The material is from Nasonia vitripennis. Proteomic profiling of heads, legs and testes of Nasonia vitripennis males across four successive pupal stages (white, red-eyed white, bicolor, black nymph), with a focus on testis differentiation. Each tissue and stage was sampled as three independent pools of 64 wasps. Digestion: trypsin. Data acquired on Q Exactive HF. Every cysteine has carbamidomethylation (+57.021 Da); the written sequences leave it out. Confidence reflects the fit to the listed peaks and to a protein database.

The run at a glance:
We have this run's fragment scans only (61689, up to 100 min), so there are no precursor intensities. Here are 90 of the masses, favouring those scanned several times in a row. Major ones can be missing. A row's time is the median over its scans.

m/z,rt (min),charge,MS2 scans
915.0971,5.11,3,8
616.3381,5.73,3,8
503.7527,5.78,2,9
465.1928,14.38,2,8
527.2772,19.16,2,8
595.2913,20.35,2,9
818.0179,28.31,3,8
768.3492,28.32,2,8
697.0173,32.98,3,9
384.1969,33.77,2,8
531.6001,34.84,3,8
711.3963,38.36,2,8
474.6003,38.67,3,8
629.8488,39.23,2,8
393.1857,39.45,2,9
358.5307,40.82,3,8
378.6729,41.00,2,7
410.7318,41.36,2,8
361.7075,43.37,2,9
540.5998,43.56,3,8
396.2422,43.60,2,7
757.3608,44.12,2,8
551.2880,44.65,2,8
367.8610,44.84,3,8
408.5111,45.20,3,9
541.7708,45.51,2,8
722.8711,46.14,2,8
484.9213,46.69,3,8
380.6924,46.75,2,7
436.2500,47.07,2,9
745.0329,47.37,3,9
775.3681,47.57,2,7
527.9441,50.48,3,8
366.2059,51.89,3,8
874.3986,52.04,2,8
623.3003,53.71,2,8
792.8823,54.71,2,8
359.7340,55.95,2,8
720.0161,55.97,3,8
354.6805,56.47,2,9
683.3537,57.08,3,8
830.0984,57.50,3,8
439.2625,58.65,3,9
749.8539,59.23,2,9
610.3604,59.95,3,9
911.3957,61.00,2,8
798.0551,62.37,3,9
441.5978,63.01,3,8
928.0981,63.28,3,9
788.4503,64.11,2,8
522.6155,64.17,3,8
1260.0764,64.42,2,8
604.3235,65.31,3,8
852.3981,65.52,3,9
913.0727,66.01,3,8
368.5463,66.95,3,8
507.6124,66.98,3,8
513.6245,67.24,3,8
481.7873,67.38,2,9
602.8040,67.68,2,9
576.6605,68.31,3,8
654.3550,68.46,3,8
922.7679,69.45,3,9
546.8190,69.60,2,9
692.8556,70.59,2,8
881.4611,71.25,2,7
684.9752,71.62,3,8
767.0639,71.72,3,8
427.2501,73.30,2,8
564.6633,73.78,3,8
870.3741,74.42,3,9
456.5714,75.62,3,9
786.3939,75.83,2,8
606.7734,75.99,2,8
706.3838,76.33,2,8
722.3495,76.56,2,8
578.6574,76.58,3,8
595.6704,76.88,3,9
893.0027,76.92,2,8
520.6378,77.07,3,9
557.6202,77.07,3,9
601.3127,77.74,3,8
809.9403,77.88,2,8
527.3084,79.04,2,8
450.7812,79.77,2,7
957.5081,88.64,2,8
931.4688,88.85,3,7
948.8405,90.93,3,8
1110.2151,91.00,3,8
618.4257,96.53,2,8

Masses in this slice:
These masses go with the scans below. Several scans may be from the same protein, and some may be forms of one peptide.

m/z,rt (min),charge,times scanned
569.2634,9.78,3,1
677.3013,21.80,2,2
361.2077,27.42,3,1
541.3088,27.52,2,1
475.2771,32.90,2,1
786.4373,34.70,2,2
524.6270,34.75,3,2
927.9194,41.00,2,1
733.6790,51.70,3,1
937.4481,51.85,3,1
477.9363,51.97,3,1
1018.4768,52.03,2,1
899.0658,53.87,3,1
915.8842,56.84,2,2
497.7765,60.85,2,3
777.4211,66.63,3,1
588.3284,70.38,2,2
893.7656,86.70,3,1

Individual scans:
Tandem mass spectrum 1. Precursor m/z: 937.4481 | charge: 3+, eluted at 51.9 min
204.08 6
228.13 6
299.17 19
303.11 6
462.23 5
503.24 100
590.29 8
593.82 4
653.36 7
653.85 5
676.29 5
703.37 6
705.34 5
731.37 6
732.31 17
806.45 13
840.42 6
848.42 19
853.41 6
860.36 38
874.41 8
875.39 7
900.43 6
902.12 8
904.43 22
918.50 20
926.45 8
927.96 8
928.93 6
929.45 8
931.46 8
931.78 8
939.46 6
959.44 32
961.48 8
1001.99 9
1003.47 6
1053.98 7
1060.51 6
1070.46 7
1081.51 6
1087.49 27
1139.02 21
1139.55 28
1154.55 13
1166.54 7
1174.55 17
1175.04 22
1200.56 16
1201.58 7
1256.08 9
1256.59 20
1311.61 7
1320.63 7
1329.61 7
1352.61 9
Peak labels: 228.13 internal QV, 299.17 b3+, 462.23 b4+, 503.24 y4+, 590.29 b6+, 703.37 b7+, 732.31 y6+, 840.42 b8+, 853.41 b15-NH3++, 860.36 y7+, 959.44 y8+, 1053.98 y17++, 1070.46 y9-NH3+, 1087.49 y9+, 1139.02 y19++, 1174.55 y20++, 1200.56 y10+, 1256.08 y21++, 1256.59 y21++ M+1, 1311.61 y11-H2O+, 1329.61 y11+, 1352.61 b12+
Rank 1: VAQYAGLHYYADKELQVQNDPACR selected as M+1 (90%)
Protein: Cuticlin-1 (A0A7M7H8Z0)

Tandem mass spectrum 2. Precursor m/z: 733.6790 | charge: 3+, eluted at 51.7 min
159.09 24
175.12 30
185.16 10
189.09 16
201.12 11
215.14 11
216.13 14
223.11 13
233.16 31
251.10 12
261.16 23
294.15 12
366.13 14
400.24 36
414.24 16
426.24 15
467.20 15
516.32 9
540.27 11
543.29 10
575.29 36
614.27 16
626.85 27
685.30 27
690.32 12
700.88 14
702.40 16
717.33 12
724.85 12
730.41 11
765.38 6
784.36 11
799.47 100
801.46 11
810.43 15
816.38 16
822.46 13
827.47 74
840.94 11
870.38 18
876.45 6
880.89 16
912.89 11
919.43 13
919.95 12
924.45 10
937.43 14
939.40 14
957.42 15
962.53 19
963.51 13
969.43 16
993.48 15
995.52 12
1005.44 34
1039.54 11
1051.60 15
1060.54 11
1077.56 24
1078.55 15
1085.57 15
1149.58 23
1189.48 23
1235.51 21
Peak labels: nothing assigned
Rank 1: unassigned
A peptide near this m/z would explain some peaks: NSHQFAGQSYDYPSVQQLK/3 at m/z 733.01, with 467.20 b4+, 516.32 y4+, 614.27 b5+, 685.30 b6+, 799.47 y7+, 870.38 b8+, 957.42 b9+, 962.53 y8+, 1077.56 y9+, 1235.51 b11+

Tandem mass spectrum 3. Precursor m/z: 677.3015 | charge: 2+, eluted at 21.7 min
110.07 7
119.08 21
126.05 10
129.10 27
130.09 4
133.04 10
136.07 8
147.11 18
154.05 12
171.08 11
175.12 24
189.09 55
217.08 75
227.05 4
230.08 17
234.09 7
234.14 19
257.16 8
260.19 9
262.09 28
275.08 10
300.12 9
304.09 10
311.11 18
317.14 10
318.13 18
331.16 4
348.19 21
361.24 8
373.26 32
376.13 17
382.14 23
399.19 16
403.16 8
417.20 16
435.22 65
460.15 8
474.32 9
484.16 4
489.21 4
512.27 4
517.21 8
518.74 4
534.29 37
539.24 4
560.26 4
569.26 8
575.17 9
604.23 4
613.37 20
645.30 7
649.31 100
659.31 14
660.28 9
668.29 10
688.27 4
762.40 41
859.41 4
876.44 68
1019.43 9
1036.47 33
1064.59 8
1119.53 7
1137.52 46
Peak labels: 129.10 y1-H2O+, 130.09 y1-NH3+, 133.04 Imm-C(cam), 147.11 y1+, 189.09 a2+, 217.08 b2+, 234.09 internal TC-CO, 234.14 y2+, 262.09 internal TC, 275.08 internal CN, 300.12 b3-H2O+, 318.13 b3+, 331.16 y3-NH3+, 348.19 y3+, 376.13 internal TCN, 435.22 y4+, 460.15 b4-H2O+, 489.21 internal TCNI, 518.74 y9++, 534.29 y5+, 560.26 y10-H2O++, 569.26 y10++, 575.17 b5-NH3+, 649.31 y6+, 668.29 p-H2O++, 762.40 y7+, 859.41 y8-NH3+, 876.44 y8+, 1019.43 y9-NH3+, 1036.47 y9+, 1137.52 y10+
Rank 1: SETCNIDVSNSK (99%)
Protein: Cuticlin-1 (A0A7M7H8Z0)

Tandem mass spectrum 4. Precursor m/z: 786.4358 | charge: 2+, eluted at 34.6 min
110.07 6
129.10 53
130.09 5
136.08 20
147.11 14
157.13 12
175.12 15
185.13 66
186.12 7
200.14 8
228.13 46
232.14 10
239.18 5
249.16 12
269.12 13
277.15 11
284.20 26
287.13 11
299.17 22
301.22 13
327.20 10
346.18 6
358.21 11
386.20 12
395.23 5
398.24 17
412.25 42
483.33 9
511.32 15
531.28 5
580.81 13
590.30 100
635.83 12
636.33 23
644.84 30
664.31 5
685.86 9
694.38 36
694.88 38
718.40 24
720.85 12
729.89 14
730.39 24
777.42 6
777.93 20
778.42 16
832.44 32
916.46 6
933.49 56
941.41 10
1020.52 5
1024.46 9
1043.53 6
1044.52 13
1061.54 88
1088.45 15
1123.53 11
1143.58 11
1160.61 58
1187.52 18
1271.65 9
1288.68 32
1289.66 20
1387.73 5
Peak labels: 157.13 a2+, 175.12 y1+, 185.13 b2+, 200.14 internal VQ-CO, 228.13 internal VQ, 232.14 y2+, 284.20 b3+, 299.17 internal AVQ, 327.20 internal VQV, 346.18 y3+, 395.23 b4-NH3+, 398.24 internal AVQV, 412.25 b4+, 483.33 a5+, 511.32 b5+, 531.28 y9++, 580.81 y10++, 590.30 y5+, 635.83 y11-H2O++, 636.33 y11-NH3++, 644.84 y11++, 685.86 y12-NH3++, 694.38 y12++, 694.88 y12++ M+1, 718.40 y6+, 729.89 y13++, 730.39 y13++ M+1, 777.42 p-H2O++, 832.44 y7+, 916.46 y8-NH3+, 933.49 y8+, 1043.53 y9-H2O+, 1044.52 y9-NH3+, 1061.54 y9+, 1143.58 y10-NH3+, 1160.61 y10+, 1271.65 y11-NH3+, 1288.68 y11+, 1387.73 y12+
Rank 1: IAVQVQTNKPFNGR (99%)
Protein: Cuticlin-1 (A0A7M7H8Z0)

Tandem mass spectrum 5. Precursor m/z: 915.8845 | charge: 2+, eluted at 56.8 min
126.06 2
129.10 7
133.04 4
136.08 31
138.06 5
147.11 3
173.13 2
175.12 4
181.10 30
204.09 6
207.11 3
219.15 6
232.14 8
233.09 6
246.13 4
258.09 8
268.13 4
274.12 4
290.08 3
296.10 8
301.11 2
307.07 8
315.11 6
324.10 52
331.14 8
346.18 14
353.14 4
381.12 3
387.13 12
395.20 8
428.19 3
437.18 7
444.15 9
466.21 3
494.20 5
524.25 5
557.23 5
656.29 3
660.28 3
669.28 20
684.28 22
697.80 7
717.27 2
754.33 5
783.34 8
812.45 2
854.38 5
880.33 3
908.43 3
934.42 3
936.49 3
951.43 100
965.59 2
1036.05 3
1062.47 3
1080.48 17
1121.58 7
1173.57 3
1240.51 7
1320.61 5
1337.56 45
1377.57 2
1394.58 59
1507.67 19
Peak labels: 133.04 Imm-C(cam), 136.08 Imm-Y, 175.12 y1+, 232.14 y2+, 246.13 internal CL-CO, 258.09 internal PC, 274.12 internal CL, 290.08 internal CE, 296.10 a2+, 315.11 internal GPC, 324.10 b2+, 331.14 internal CLG, 387.13 internal PCE, 395.20 y3+, 437.18 b3+, 444.15 internal GPCE, 466.21 a4+, 494.20 b4+, 524.25 y4+, 660.28 y11-H2O++, 669.28 y11++, 684.28 y5+, 697.80 y12++, 754.33 y13++, 783.34 y6+, 854.38 y7+, 880.33 b7+, 951.43 y8+, 1062.47 y9-H2O+, 1080.48 y9+, 1240.51 y10+, 1337.56 y11+, 1377.57 y12-NH3+, 1394.58 y12+, 1507.67 y13+
Rank 1: YCLGPCEPAVCEYGR (99%)
Protein: Cuticlin-1 (A0A7M7H8Z0)

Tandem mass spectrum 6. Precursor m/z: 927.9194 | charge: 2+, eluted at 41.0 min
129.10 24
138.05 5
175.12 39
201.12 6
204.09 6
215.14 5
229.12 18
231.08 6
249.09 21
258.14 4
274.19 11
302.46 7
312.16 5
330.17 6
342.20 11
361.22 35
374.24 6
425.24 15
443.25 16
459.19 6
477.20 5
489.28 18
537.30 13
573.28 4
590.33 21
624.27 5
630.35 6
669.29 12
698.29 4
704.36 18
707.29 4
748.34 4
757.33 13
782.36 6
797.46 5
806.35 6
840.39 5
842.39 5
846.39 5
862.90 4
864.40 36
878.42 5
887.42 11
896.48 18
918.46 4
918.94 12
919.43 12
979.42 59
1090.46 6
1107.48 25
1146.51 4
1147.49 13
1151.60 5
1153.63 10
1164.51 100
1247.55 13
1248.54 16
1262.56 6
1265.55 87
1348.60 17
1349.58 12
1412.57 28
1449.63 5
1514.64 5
Peak labels: 175.12 y1+, 201.12 a2+, 215.14 internal LT, 229.12 b2+, 231.08 internal TM[Oxidation]-H2O, 249.09 internal TM[Oxidation], 274.19 y2+, 312.16 internal DLT-H2O, 330.17 internal DLT, 342.20 b3+, 361.22 y3+, 425.24 b4-H2O+, 443.25 b4+, 477.20 internal DLTM[Oxidation], 489.28 y4+, 590.33 y5+, 704.36 y6+, 846.39 y7-H2O+, 864.40 y7+, 979.42 y8+, 1090.46 y9-NH3+, 1107.48 y9+, 1164.51 y10+, 1247.55 y11-H2O+, 1265.55 y11+, 1348.60 y12-CH4SO+, 1412.57 y12+, 1449.63 y13-CH4SO+
Rank 1: LDLTM[Oxidation]TGQDCNTQSVR (99%)
Protein: Cuticlin-1 (A0A7M7H8Z0)

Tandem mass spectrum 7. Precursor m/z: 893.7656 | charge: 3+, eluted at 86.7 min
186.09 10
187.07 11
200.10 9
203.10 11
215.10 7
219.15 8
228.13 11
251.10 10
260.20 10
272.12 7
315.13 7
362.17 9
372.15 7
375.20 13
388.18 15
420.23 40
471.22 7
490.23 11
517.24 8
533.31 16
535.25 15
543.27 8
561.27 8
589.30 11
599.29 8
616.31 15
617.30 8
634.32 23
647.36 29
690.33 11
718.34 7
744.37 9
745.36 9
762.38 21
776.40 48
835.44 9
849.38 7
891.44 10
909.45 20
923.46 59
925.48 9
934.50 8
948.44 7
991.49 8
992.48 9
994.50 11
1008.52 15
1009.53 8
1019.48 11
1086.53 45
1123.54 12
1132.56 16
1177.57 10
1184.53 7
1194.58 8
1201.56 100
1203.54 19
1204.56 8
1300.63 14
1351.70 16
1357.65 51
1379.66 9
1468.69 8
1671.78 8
Peak labels: 186.09 internal GQ, 187.07 internal DA, 200.10 internal AQ, 203.10 b2+, 215.10 internal VD, 228.13 internal VQ, 260.20 y2+, 272.12 internal GVD, 315.13 internal DAQ, 362.17 internal FVD, 372.15 internal DAQG, 375.20 internal QFV, 388.18 b4+, 420.23 y3+, 490.23 internal QFVD, 517.24 b5-H2O+, 533.31 y4+, 535.25 b5+, 616.31 b6-H2O+, 634.32 b6+, 647.36 y5+, 744.37 b7-H2O+, 745.36 b7-NH3+, 762.38 b7+, 776.40 y6+, 891.44 b8-H2O+, 909.45 b8+, 923.46 y7+, 991.49 b9-NH3+, 1008.52 b9+, 1086.53 y8+, 1123.54 b10+, 1184.53 y9-NH3+, 1194.58 b11+, 1201.56 y9+, 1300.63 y10+, 1357.65 y11+, 1379.66 b13+, 1468.69 y12-NH3+, 1671.78 y14+
Rank 1: TTGQFVQFVDAQGVDYFENLCLK (99%)
Protein: Cuticlin-1 (A0A7M7H8Z0)

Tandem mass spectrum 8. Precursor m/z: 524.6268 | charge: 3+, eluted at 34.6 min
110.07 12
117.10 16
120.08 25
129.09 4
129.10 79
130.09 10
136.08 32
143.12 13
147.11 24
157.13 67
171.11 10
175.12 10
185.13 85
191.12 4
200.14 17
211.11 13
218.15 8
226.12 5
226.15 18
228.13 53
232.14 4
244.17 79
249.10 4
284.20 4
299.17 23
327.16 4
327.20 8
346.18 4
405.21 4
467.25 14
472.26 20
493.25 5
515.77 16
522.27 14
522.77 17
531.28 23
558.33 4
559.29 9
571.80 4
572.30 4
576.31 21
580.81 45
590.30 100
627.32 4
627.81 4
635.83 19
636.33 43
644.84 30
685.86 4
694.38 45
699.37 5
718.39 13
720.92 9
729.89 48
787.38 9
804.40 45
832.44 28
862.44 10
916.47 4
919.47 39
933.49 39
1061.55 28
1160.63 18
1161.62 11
The same neutral mass as scan 4, in a different charge state and at about the same time. The peaks in common include scan 4's y8+, y9+, y9++, y10+, y10++, y11++, y12++ and y13++.
Peak labels: 120.08 Imm-F, 143.12 internal AV-CO, 157.13 a2+, 171.11 internal AV, 175.12 y1+, 185.13 b2+, 200.14 internal VQ-CO, 226.15 internal KP, 228.13 internal VQ, 232.14 y2+, 284.20 b3+, 299.17 internal AVQ, 327.20 internal VQV, 346.18 y3+, 467.25 y8++, 493.25 y4+, 522.27 y9-H2O++, 522.77 y9-NH3++, 531.28 y9++, 571.80 y10-H2O++, 572.30 y10-NH3++, 580.81 y10++, 590.30 y5+, 635.83 y11-H2O++, 636.33 y11-NH3++, 644.84 y11++, 685.86 y12-NH3++, 694.38 y12++, 699.37 b13++, 718.39 y6+, 729.89 y13++, 832.44 y7+, 916.47 y8-NH3+, 933.49 y8+, 1061.55 y9+, 1160.63 y10+
Rank 1: IAVQVQTNKPFNGR (99%)
Protein: Cuticlin-1 (A0A7M7H8Z0)

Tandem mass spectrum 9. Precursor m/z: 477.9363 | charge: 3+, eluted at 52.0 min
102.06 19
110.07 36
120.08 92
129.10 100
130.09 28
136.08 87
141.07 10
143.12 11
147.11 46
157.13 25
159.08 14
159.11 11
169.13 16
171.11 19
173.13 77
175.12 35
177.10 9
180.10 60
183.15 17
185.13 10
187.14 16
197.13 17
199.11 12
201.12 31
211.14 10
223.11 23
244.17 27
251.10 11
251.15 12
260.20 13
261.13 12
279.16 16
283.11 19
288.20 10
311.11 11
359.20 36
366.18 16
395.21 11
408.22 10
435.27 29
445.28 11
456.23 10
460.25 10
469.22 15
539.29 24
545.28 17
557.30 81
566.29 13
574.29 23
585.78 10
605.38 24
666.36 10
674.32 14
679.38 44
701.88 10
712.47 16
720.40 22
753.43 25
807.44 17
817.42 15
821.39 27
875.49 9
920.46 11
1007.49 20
Peak labels: 102.06 Imm-E, 110.07 Imm-H, 173.13 a2+, 175.12 y1+, 201.12 b2+, 279.16 y5++, 359.20 y3+, 366.18 internal VEH, 460.25 y4+, 539.29 y5-H2O+, 557.30 y5+, 566.29 b5+, 679.38 b6+, 753.43 y7+, 875.49 b8+
Rank 1: SLVEHLPVPTPSR (99%)
Protein: Neurobeachin (A0A7M7IUR7)
Likely interfering peptide: IM[Oxidation]YSVFEHNFK/3 at m/z 477.56, with 147.11 y1+, 261.13 b2+, 408.22 y3+, 545.28 y4+, 674.32 y5+, 821.39 y6+, 920.46 y7+, 1007.49 y8+

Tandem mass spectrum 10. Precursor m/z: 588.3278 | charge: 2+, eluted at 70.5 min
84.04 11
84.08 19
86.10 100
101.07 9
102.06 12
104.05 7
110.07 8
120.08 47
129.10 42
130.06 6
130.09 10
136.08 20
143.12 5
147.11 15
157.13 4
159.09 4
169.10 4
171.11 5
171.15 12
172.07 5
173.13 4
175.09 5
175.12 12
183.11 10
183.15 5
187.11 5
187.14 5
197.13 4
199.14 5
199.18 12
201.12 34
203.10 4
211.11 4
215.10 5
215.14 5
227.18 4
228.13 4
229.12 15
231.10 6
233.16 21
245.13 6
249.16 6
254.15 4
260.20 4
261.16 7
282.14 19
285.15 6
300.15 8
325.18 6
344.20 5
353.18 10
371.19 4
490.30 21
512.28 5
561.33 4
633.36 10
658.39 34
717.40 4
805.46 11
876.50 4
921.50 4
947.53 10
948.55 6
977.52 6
Peak labels: 84.04 Imm-E-H2O, 84.08 Imm-K-NH3, 102.06 a1+, 120.08 Imm-F, 129.10 y1-H2O+, 130.09 y1-NH3+, 147.11 y1+, 201.12 a2+, 211.11 b2-H2O+, 229.12 b2+, 282.14 b3-H2O+, 300.15 b3+, 344.20 internal PFV, 353.18 b4-H2O+, 371.19 b4+, 490.30 y4+, 512.28 internal PAPFV, 658.39 y6+, 805.46 y7+, 876.50 y8+, 947.53 y9+
Rank 1: EVAAFPAPFVK (99%)
Protein: Glycine cleavage system P protein (A0A7M7QBA4)

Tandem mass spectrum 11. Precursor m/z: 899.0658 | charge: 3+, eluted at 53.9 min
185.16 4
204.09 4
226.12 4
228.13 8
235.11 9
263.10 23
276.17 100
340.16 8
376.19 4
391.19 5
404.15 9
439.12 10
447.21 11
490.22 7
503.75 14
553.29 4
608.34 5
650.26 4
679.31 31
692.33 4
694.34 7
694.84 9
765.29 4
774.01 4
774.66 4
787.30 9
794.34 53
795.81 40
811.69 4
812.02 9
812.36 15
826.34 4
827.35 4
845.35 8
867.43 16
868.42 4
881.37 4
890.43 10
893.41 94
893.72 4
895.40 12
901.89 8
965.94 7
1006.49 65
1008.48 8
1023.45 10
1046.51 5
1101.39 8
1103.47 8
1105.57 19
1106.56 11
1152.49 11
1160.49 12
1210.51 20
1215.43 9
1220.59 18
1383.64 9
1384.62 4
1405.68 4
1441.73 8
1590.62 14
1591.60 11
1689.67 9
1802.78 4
Peak labels: 228.13 internal IN, 235.11 a2+, 263.10 b2+, 276.17 y2+, 340.16 y5++, 376.19 b3+, 391.19 y3+, 439.12 internal CYD, 447.21 y7++, 490.22 b4+, 503.75 y8++, 553.29 y9++, 650.26 b5+, 679.31 y5+, 692.33 y11++, 765.29 b6+, 787.30 b13-NH3++, 794.34 y6+, 795.81 b13++, 811.69 y20+++, 812.02 y20+++ M+1, 812.36 y20+++ M+2, 845.35 b14++, 893.41 y7+, 901.89 b15++, 965.94 y16++, 1006.49 y8+, 1023.45 y17++, 1103.47 y18++, 1105.57 y9+, 1152.49 b10+, 1160.49 y19++, 1210.51 b20++, 1220.59 y10+, 1383.64 y11+, 1590.62 b13+, 1689.67 b14+, 1802.78 b15+
Rank 1: FDINCDKTGTCYDVIVDCKDTR (99%)
Protein: Cuticlin-1 (A0A7M7H8Z0)

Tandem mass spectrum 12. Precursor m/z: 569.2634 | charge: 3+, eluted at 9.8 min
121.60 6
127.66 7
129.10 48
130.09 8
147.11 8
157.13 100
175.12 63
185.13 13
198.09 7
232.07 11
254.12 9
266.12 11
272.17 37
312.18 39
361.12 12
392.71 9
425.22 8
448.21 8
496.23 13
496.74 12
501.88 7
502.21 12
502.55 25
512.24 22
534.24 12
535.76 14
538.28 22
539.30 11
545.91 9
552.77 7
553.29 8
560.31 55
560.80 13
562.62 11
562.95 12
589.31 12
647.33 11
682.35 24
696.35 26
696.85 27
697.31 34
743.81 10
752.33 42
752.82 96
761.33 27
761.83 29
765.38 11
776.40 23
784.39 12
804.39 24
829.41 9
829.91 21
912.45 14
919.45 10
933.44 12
Peak labels: 157.13 a2+, 175.12 y1+, 185.13 b2+, 535.76 y9++, 589.31 y5+, 697.31 y11++, 752.33 y12-H2O++, 752.82 y12-NH3++, 761.33 y12++, 761.83 y12++ M+1, 804.39 y7+, 933.44 y8+
Rank 1: AIQCYHESQGNKDR (99%)
Protein: Glycine cleavage system P protein (A0A7M7QBA4)

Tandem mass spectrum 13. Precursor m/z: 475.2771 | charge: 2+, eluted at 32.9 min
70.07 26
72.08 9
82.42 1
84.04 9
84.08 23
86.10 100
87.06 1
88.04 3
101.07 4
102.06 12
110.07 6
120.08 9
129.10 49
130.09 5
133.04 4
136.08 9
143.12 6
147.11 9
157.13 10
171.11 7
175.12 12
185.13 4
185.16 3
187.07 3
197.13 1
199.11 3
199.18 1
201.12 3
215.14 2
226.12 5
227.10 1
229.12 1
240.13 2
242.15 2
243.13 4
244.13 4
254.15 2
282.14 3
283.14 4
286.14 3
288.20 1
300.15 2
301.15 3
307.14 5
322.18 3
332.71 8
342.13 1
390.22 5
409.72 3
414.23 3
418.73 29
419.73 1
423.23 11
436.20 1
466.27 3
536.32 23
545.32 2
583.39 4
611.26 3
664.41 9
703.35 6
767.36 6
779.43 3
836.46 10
Peak labels: 84.08 Imm-K-NH3, 86.10 Imm-L/I, 88.04 Imm-D, 120.08 Imm-F, 143.12 a2+, 171.11 b2+, 175.12 y1+, 197.13 internal LT-H2O, 199.11 b4-NH3++, 215.14 internal LT, 244.13 internal DK, 286.14 b3+, 301.15 internal GDK, 322.18 y2+, 332.71 y5++, 390.22 y6++, 409.72 y7-H2O++, 414.23 b4+, 418.73 y7++, 423.23 y3+, 466.27 p-H2O++, 536.32 y4+, 664.41 y5+, 779.43 y6+, 836.46 y7+
Rank 1: IGDKLTFR (99%)
Protein: Cuticlin-1 (A0A7M7H8Z0)

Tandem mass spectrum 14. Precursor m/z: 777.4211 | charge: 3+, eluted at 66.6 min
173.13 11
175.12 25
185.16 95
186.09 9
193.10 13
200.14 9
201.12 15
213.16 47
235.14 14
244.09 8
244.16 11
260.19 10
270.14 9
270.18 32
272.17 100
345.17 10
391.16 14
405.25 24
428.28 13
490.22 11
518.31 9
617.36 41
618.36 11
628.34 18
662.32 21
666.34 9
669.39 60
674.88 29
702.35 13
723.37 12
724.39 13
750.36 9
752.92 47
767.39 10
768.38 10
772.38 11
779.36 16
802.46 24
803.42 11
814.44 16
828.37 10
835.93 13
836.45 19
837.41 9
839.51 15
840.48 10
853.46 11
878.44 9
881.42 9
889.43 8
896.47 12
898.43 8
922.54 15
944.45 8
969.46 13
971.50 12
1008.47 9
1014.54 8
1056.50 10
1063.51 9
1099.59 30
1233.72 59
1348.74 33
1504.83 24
Peak labels: nothing assigned
Rank 1: unidentified

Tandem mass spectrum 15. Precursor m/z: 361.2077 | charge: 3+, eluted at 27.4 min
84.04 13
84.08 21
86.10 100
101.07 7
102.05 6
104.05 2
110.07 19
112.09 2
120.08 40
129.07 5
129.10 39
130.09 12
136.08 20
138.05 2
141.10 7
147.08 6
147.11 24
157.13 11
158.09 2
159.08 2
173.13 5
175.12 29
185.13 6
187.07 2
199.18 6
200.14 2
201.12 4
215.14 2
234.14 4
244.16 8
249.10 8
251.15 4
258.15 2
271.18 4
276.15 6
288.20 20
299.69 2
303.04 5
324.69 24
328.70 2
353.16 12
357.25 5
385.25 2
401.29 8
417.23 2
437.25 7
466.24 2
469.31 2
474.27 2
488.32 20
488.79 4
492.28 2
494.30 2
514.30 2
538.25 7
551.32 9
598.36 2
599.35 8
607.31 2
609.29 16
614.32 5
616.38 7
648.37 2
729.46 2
Peak labels: 84.04 Imm-Q-NH3, 86.10 Imm-L/I, 101.07 Imm-Q, 110.07 Imm-H, 112.09 Imm-R-NH3, 158.09 y1-NH3+, 175.12 y1+, 271.18 y2-NH3+, 288.20 y2+, 299.69 y5-H2O++, 353.16 b3+, 401.29 y3+, 466.24 b4+, 488.32 y4+, 488.79 y8-H2O++, 598.36 y5-H2O+, 599.35 y5-NH3+, 616.38 y5+, 729.46 y6+
Rank 1: SQHIQSLIR (99%)
Protein: Neurobeachin (A0A7M7IUR7)

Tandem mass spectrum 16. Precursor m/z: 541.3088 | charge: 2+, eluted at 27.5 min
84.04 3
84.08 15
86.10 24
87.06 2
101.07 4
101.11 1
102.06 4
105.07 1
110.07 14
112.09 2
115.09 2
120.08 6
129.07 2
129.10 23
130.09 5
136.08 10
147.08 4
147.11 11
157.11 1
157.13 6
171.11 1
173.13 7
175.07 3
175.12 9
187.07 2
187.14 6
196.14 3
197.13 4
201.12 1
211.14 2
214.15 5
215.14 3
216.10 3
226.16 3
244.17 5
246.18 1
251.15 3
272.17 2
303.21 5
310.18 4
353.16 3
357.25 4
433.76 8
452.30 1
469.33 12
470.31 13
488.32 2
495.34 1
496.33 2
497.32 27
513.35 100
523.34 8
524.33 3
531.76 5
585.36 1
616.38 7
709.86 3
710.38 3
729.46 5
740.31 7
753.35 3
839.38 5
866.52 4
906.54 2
Same neutral mass as scan 15, in a different charge state and at about the same time. Shared peaks include that scan's b3+, y1+, y4+, y5+ and y6+.
Peak labels: 84.04 Imm-Q-NH3, 86.10 Imm-L/I, 101.07 Imm-Q, 110.07 Imm-H, 112.09 Imm-R-NH3, 157.11 y1-H2O+, 175.12 y1+, 216.10 b2+, 353.16 b3+, 433.76 y7++, 470.31 y4-H2O+, 488.32 y4+, 616.38 y5+, 729.46 y6+, 866.52 y7+
Rank 1: SQHIQSLIR (99%)
Protein: Neurobeachin (A0A7M7IUR7)

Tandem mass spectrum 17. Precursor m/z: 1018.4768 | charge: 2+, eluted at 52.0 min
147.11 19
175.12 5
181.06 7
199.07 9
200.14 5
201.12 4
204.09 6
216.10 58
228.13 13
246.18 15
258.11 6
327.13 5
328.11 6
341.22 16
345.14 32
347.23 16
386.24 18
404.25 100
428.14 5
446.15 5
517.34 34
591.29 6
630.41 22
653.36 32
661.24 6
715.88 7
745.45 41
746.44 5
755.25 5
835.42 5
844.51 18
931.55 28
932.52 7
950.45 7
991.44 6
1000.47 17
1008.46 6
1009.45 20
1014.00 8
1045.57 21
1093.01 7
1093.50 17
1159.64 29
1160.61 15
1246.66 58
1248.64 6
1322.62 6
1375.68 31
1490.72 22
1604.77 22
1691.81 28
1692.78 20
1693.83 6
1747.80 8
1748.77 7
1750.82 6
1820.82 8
Peak labels: 147.11 y1+, 199.07 b2-NH3+, 201.12 internal TV, 216.10 b2+, 246.18 y2+, 258.11 internal QE, 327.13 b3-H2O+, 328.11 b3-NH3+, 345.14 b3+, 347.23 y3+, 386.24 y4-H2O+, 404.25 y4+, 446.15 internal ESND, 517.34 y5+, 630.41 y6+, 661.24 b6+, 745.45 y7+, 844.51 y8+, 931.55 y9+, 1009.45 p-H2O++, 1045.57 y10+, 1159.64 y11+, 1246.66 y12+, 1375.68 y13+, 1490.72 y14+, 1604.77 y15+, 1691.81 y16+, 1820.82 y17+
Rank 1: SQESNDESNNSVDLIGTVK (99%)
Protein: Peptidase M13 N-terminal domain-containing protein (A0A7M7HE42)

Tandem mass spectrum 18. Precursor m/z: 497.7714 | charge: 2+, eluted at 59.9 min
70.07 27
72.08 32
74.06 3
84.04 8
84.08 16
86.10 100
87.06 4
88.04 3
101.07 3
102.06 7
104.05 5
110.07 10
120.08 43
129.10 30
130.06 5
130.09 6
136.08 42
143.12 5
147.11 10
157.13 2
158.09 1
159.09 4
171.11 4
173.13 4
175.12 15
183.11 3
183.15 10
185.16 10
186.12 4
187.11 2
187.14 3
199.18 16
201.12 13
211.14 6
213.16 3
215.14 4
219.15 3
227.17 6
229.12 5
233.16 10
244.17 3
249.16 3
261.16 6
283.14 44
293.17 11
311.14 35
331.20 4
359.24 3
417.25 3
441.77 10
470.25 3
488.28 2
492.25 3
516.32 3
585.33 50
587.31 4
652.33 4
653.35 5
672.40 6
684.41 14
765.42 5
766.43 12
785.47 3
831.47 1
Peak labels: 70.07 Imm-P, 72.08 Imm-V, 84.04 Imm-E-H2O, 86.10 Imm-L/I, 102.06 Imm-E, 120.08 Imm-F, 136.08 Imm-Y, 158.09 y1-NH3+, 175.12 y1+, 283.14 a2+, 293.17 y5++, 311.14 b2+, 359.24 y3+, 488.28 y4+, 585.33 y5+, 684.41 y6+, 831.47 y7+
Rank 1: YFVPELAR (99%)
Protein: Peptidase M13 N-terminal domain-containing protein (A0A7M7HE42)

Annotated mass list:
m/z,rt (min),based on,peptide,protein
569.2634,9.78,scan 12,AIQCYHESQGNKDR,Glycine cleavage system P protein (A0A7M7QBA4)
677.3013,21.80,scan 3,SETCNIDVSNSK,Cuticlin-1 (A0A7M7H8Z0)
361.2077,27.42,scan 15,SQHIQSLIR,Neurobeachin (A0A7M7IUR7)
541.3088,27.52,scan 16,SQHIQSLIR,Neurobeachin (A0A7M7IUR7)
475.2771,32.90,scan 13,IGDKLTFR,Cuticlin-1 (A0A7M7H8Z0)
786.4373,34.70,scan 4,IAVQVQTNKPFNGR,Cuticlin-1 (A0A7M7H8Z0)
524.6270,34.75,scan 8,IAVQVQTNKPFNGR,Cuticlin-1 (A0A7M7H8Z0)
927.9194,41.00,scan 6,LDLTM[Oxidation]TGQDCNTQSVR,Cuticlin-1 (A0A7M7H8Z0)
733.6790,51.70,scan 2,unknown,-
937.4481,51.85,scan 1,VAQYAGLHYYADKELQVQNDPACR selected as M+1,Cuticlin-1 (A0A7M7H8Z0)
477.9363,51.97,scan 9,SLVEHLPVPTPSR,Neurobeachin (A0A7M7IUR7)
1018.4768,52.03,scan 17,SQESNDESNNSVDLIGTVK,Peptidase M13 N-terminal domain-containing protein (A0A7M7HE42)
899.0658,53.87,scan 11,FDINCDKTGTCYDVIVDCKDTR,Cuticlin-1 (A0A7M7H8Z0)
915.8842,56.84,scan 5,YCLGPCEPAVCEYGR,Cuticlin-1 (A0A7M7H8Z0)
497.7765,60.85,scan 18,YFVPELAR,Peptidase M13 N-terminal domain-containing protein (A0A7M7HE42)
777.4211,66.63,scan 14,unknown,-
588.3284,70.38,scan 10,EVAAFPAPFVK,Glycine cleavage system P protein (A0A7M7QBA4)
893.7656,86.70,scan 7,TTGQFVQFVDAQGVDYFENLCLK,Cuticlin-1 (A0A7M7H8Z0)

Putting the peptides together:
- Scans 1, 3, 4, 5, 6, 7, 8, 11 and 13: 8 peptides of Cuticlin-1 (A0A7M7H8Z0). These scans cover residues 184-206, 229-252, 342-377, 384-395, 399-414, 497-504 and 579-593 of its 699 residues.
- Scans 9, 15 and 16: 2 peptides of Neurobeachin (A0A7M7IUR7). These scans cover residues 1808-1816 and 2245-2257 of its 3331 residues.
- Scans 10 and 12: 2 peptides of Glycine cleavage system P protein (A0A7M7QBA4). These scans cover residues 612-625 and 953-963 of its 996 residues.
- Scans 17 and 18: 2 peptides of Peptidase M13 N-terminal domain-containing protein (A0A7M7HE42). These scans cover residues 295-313 and 633-640 of its 708 residues.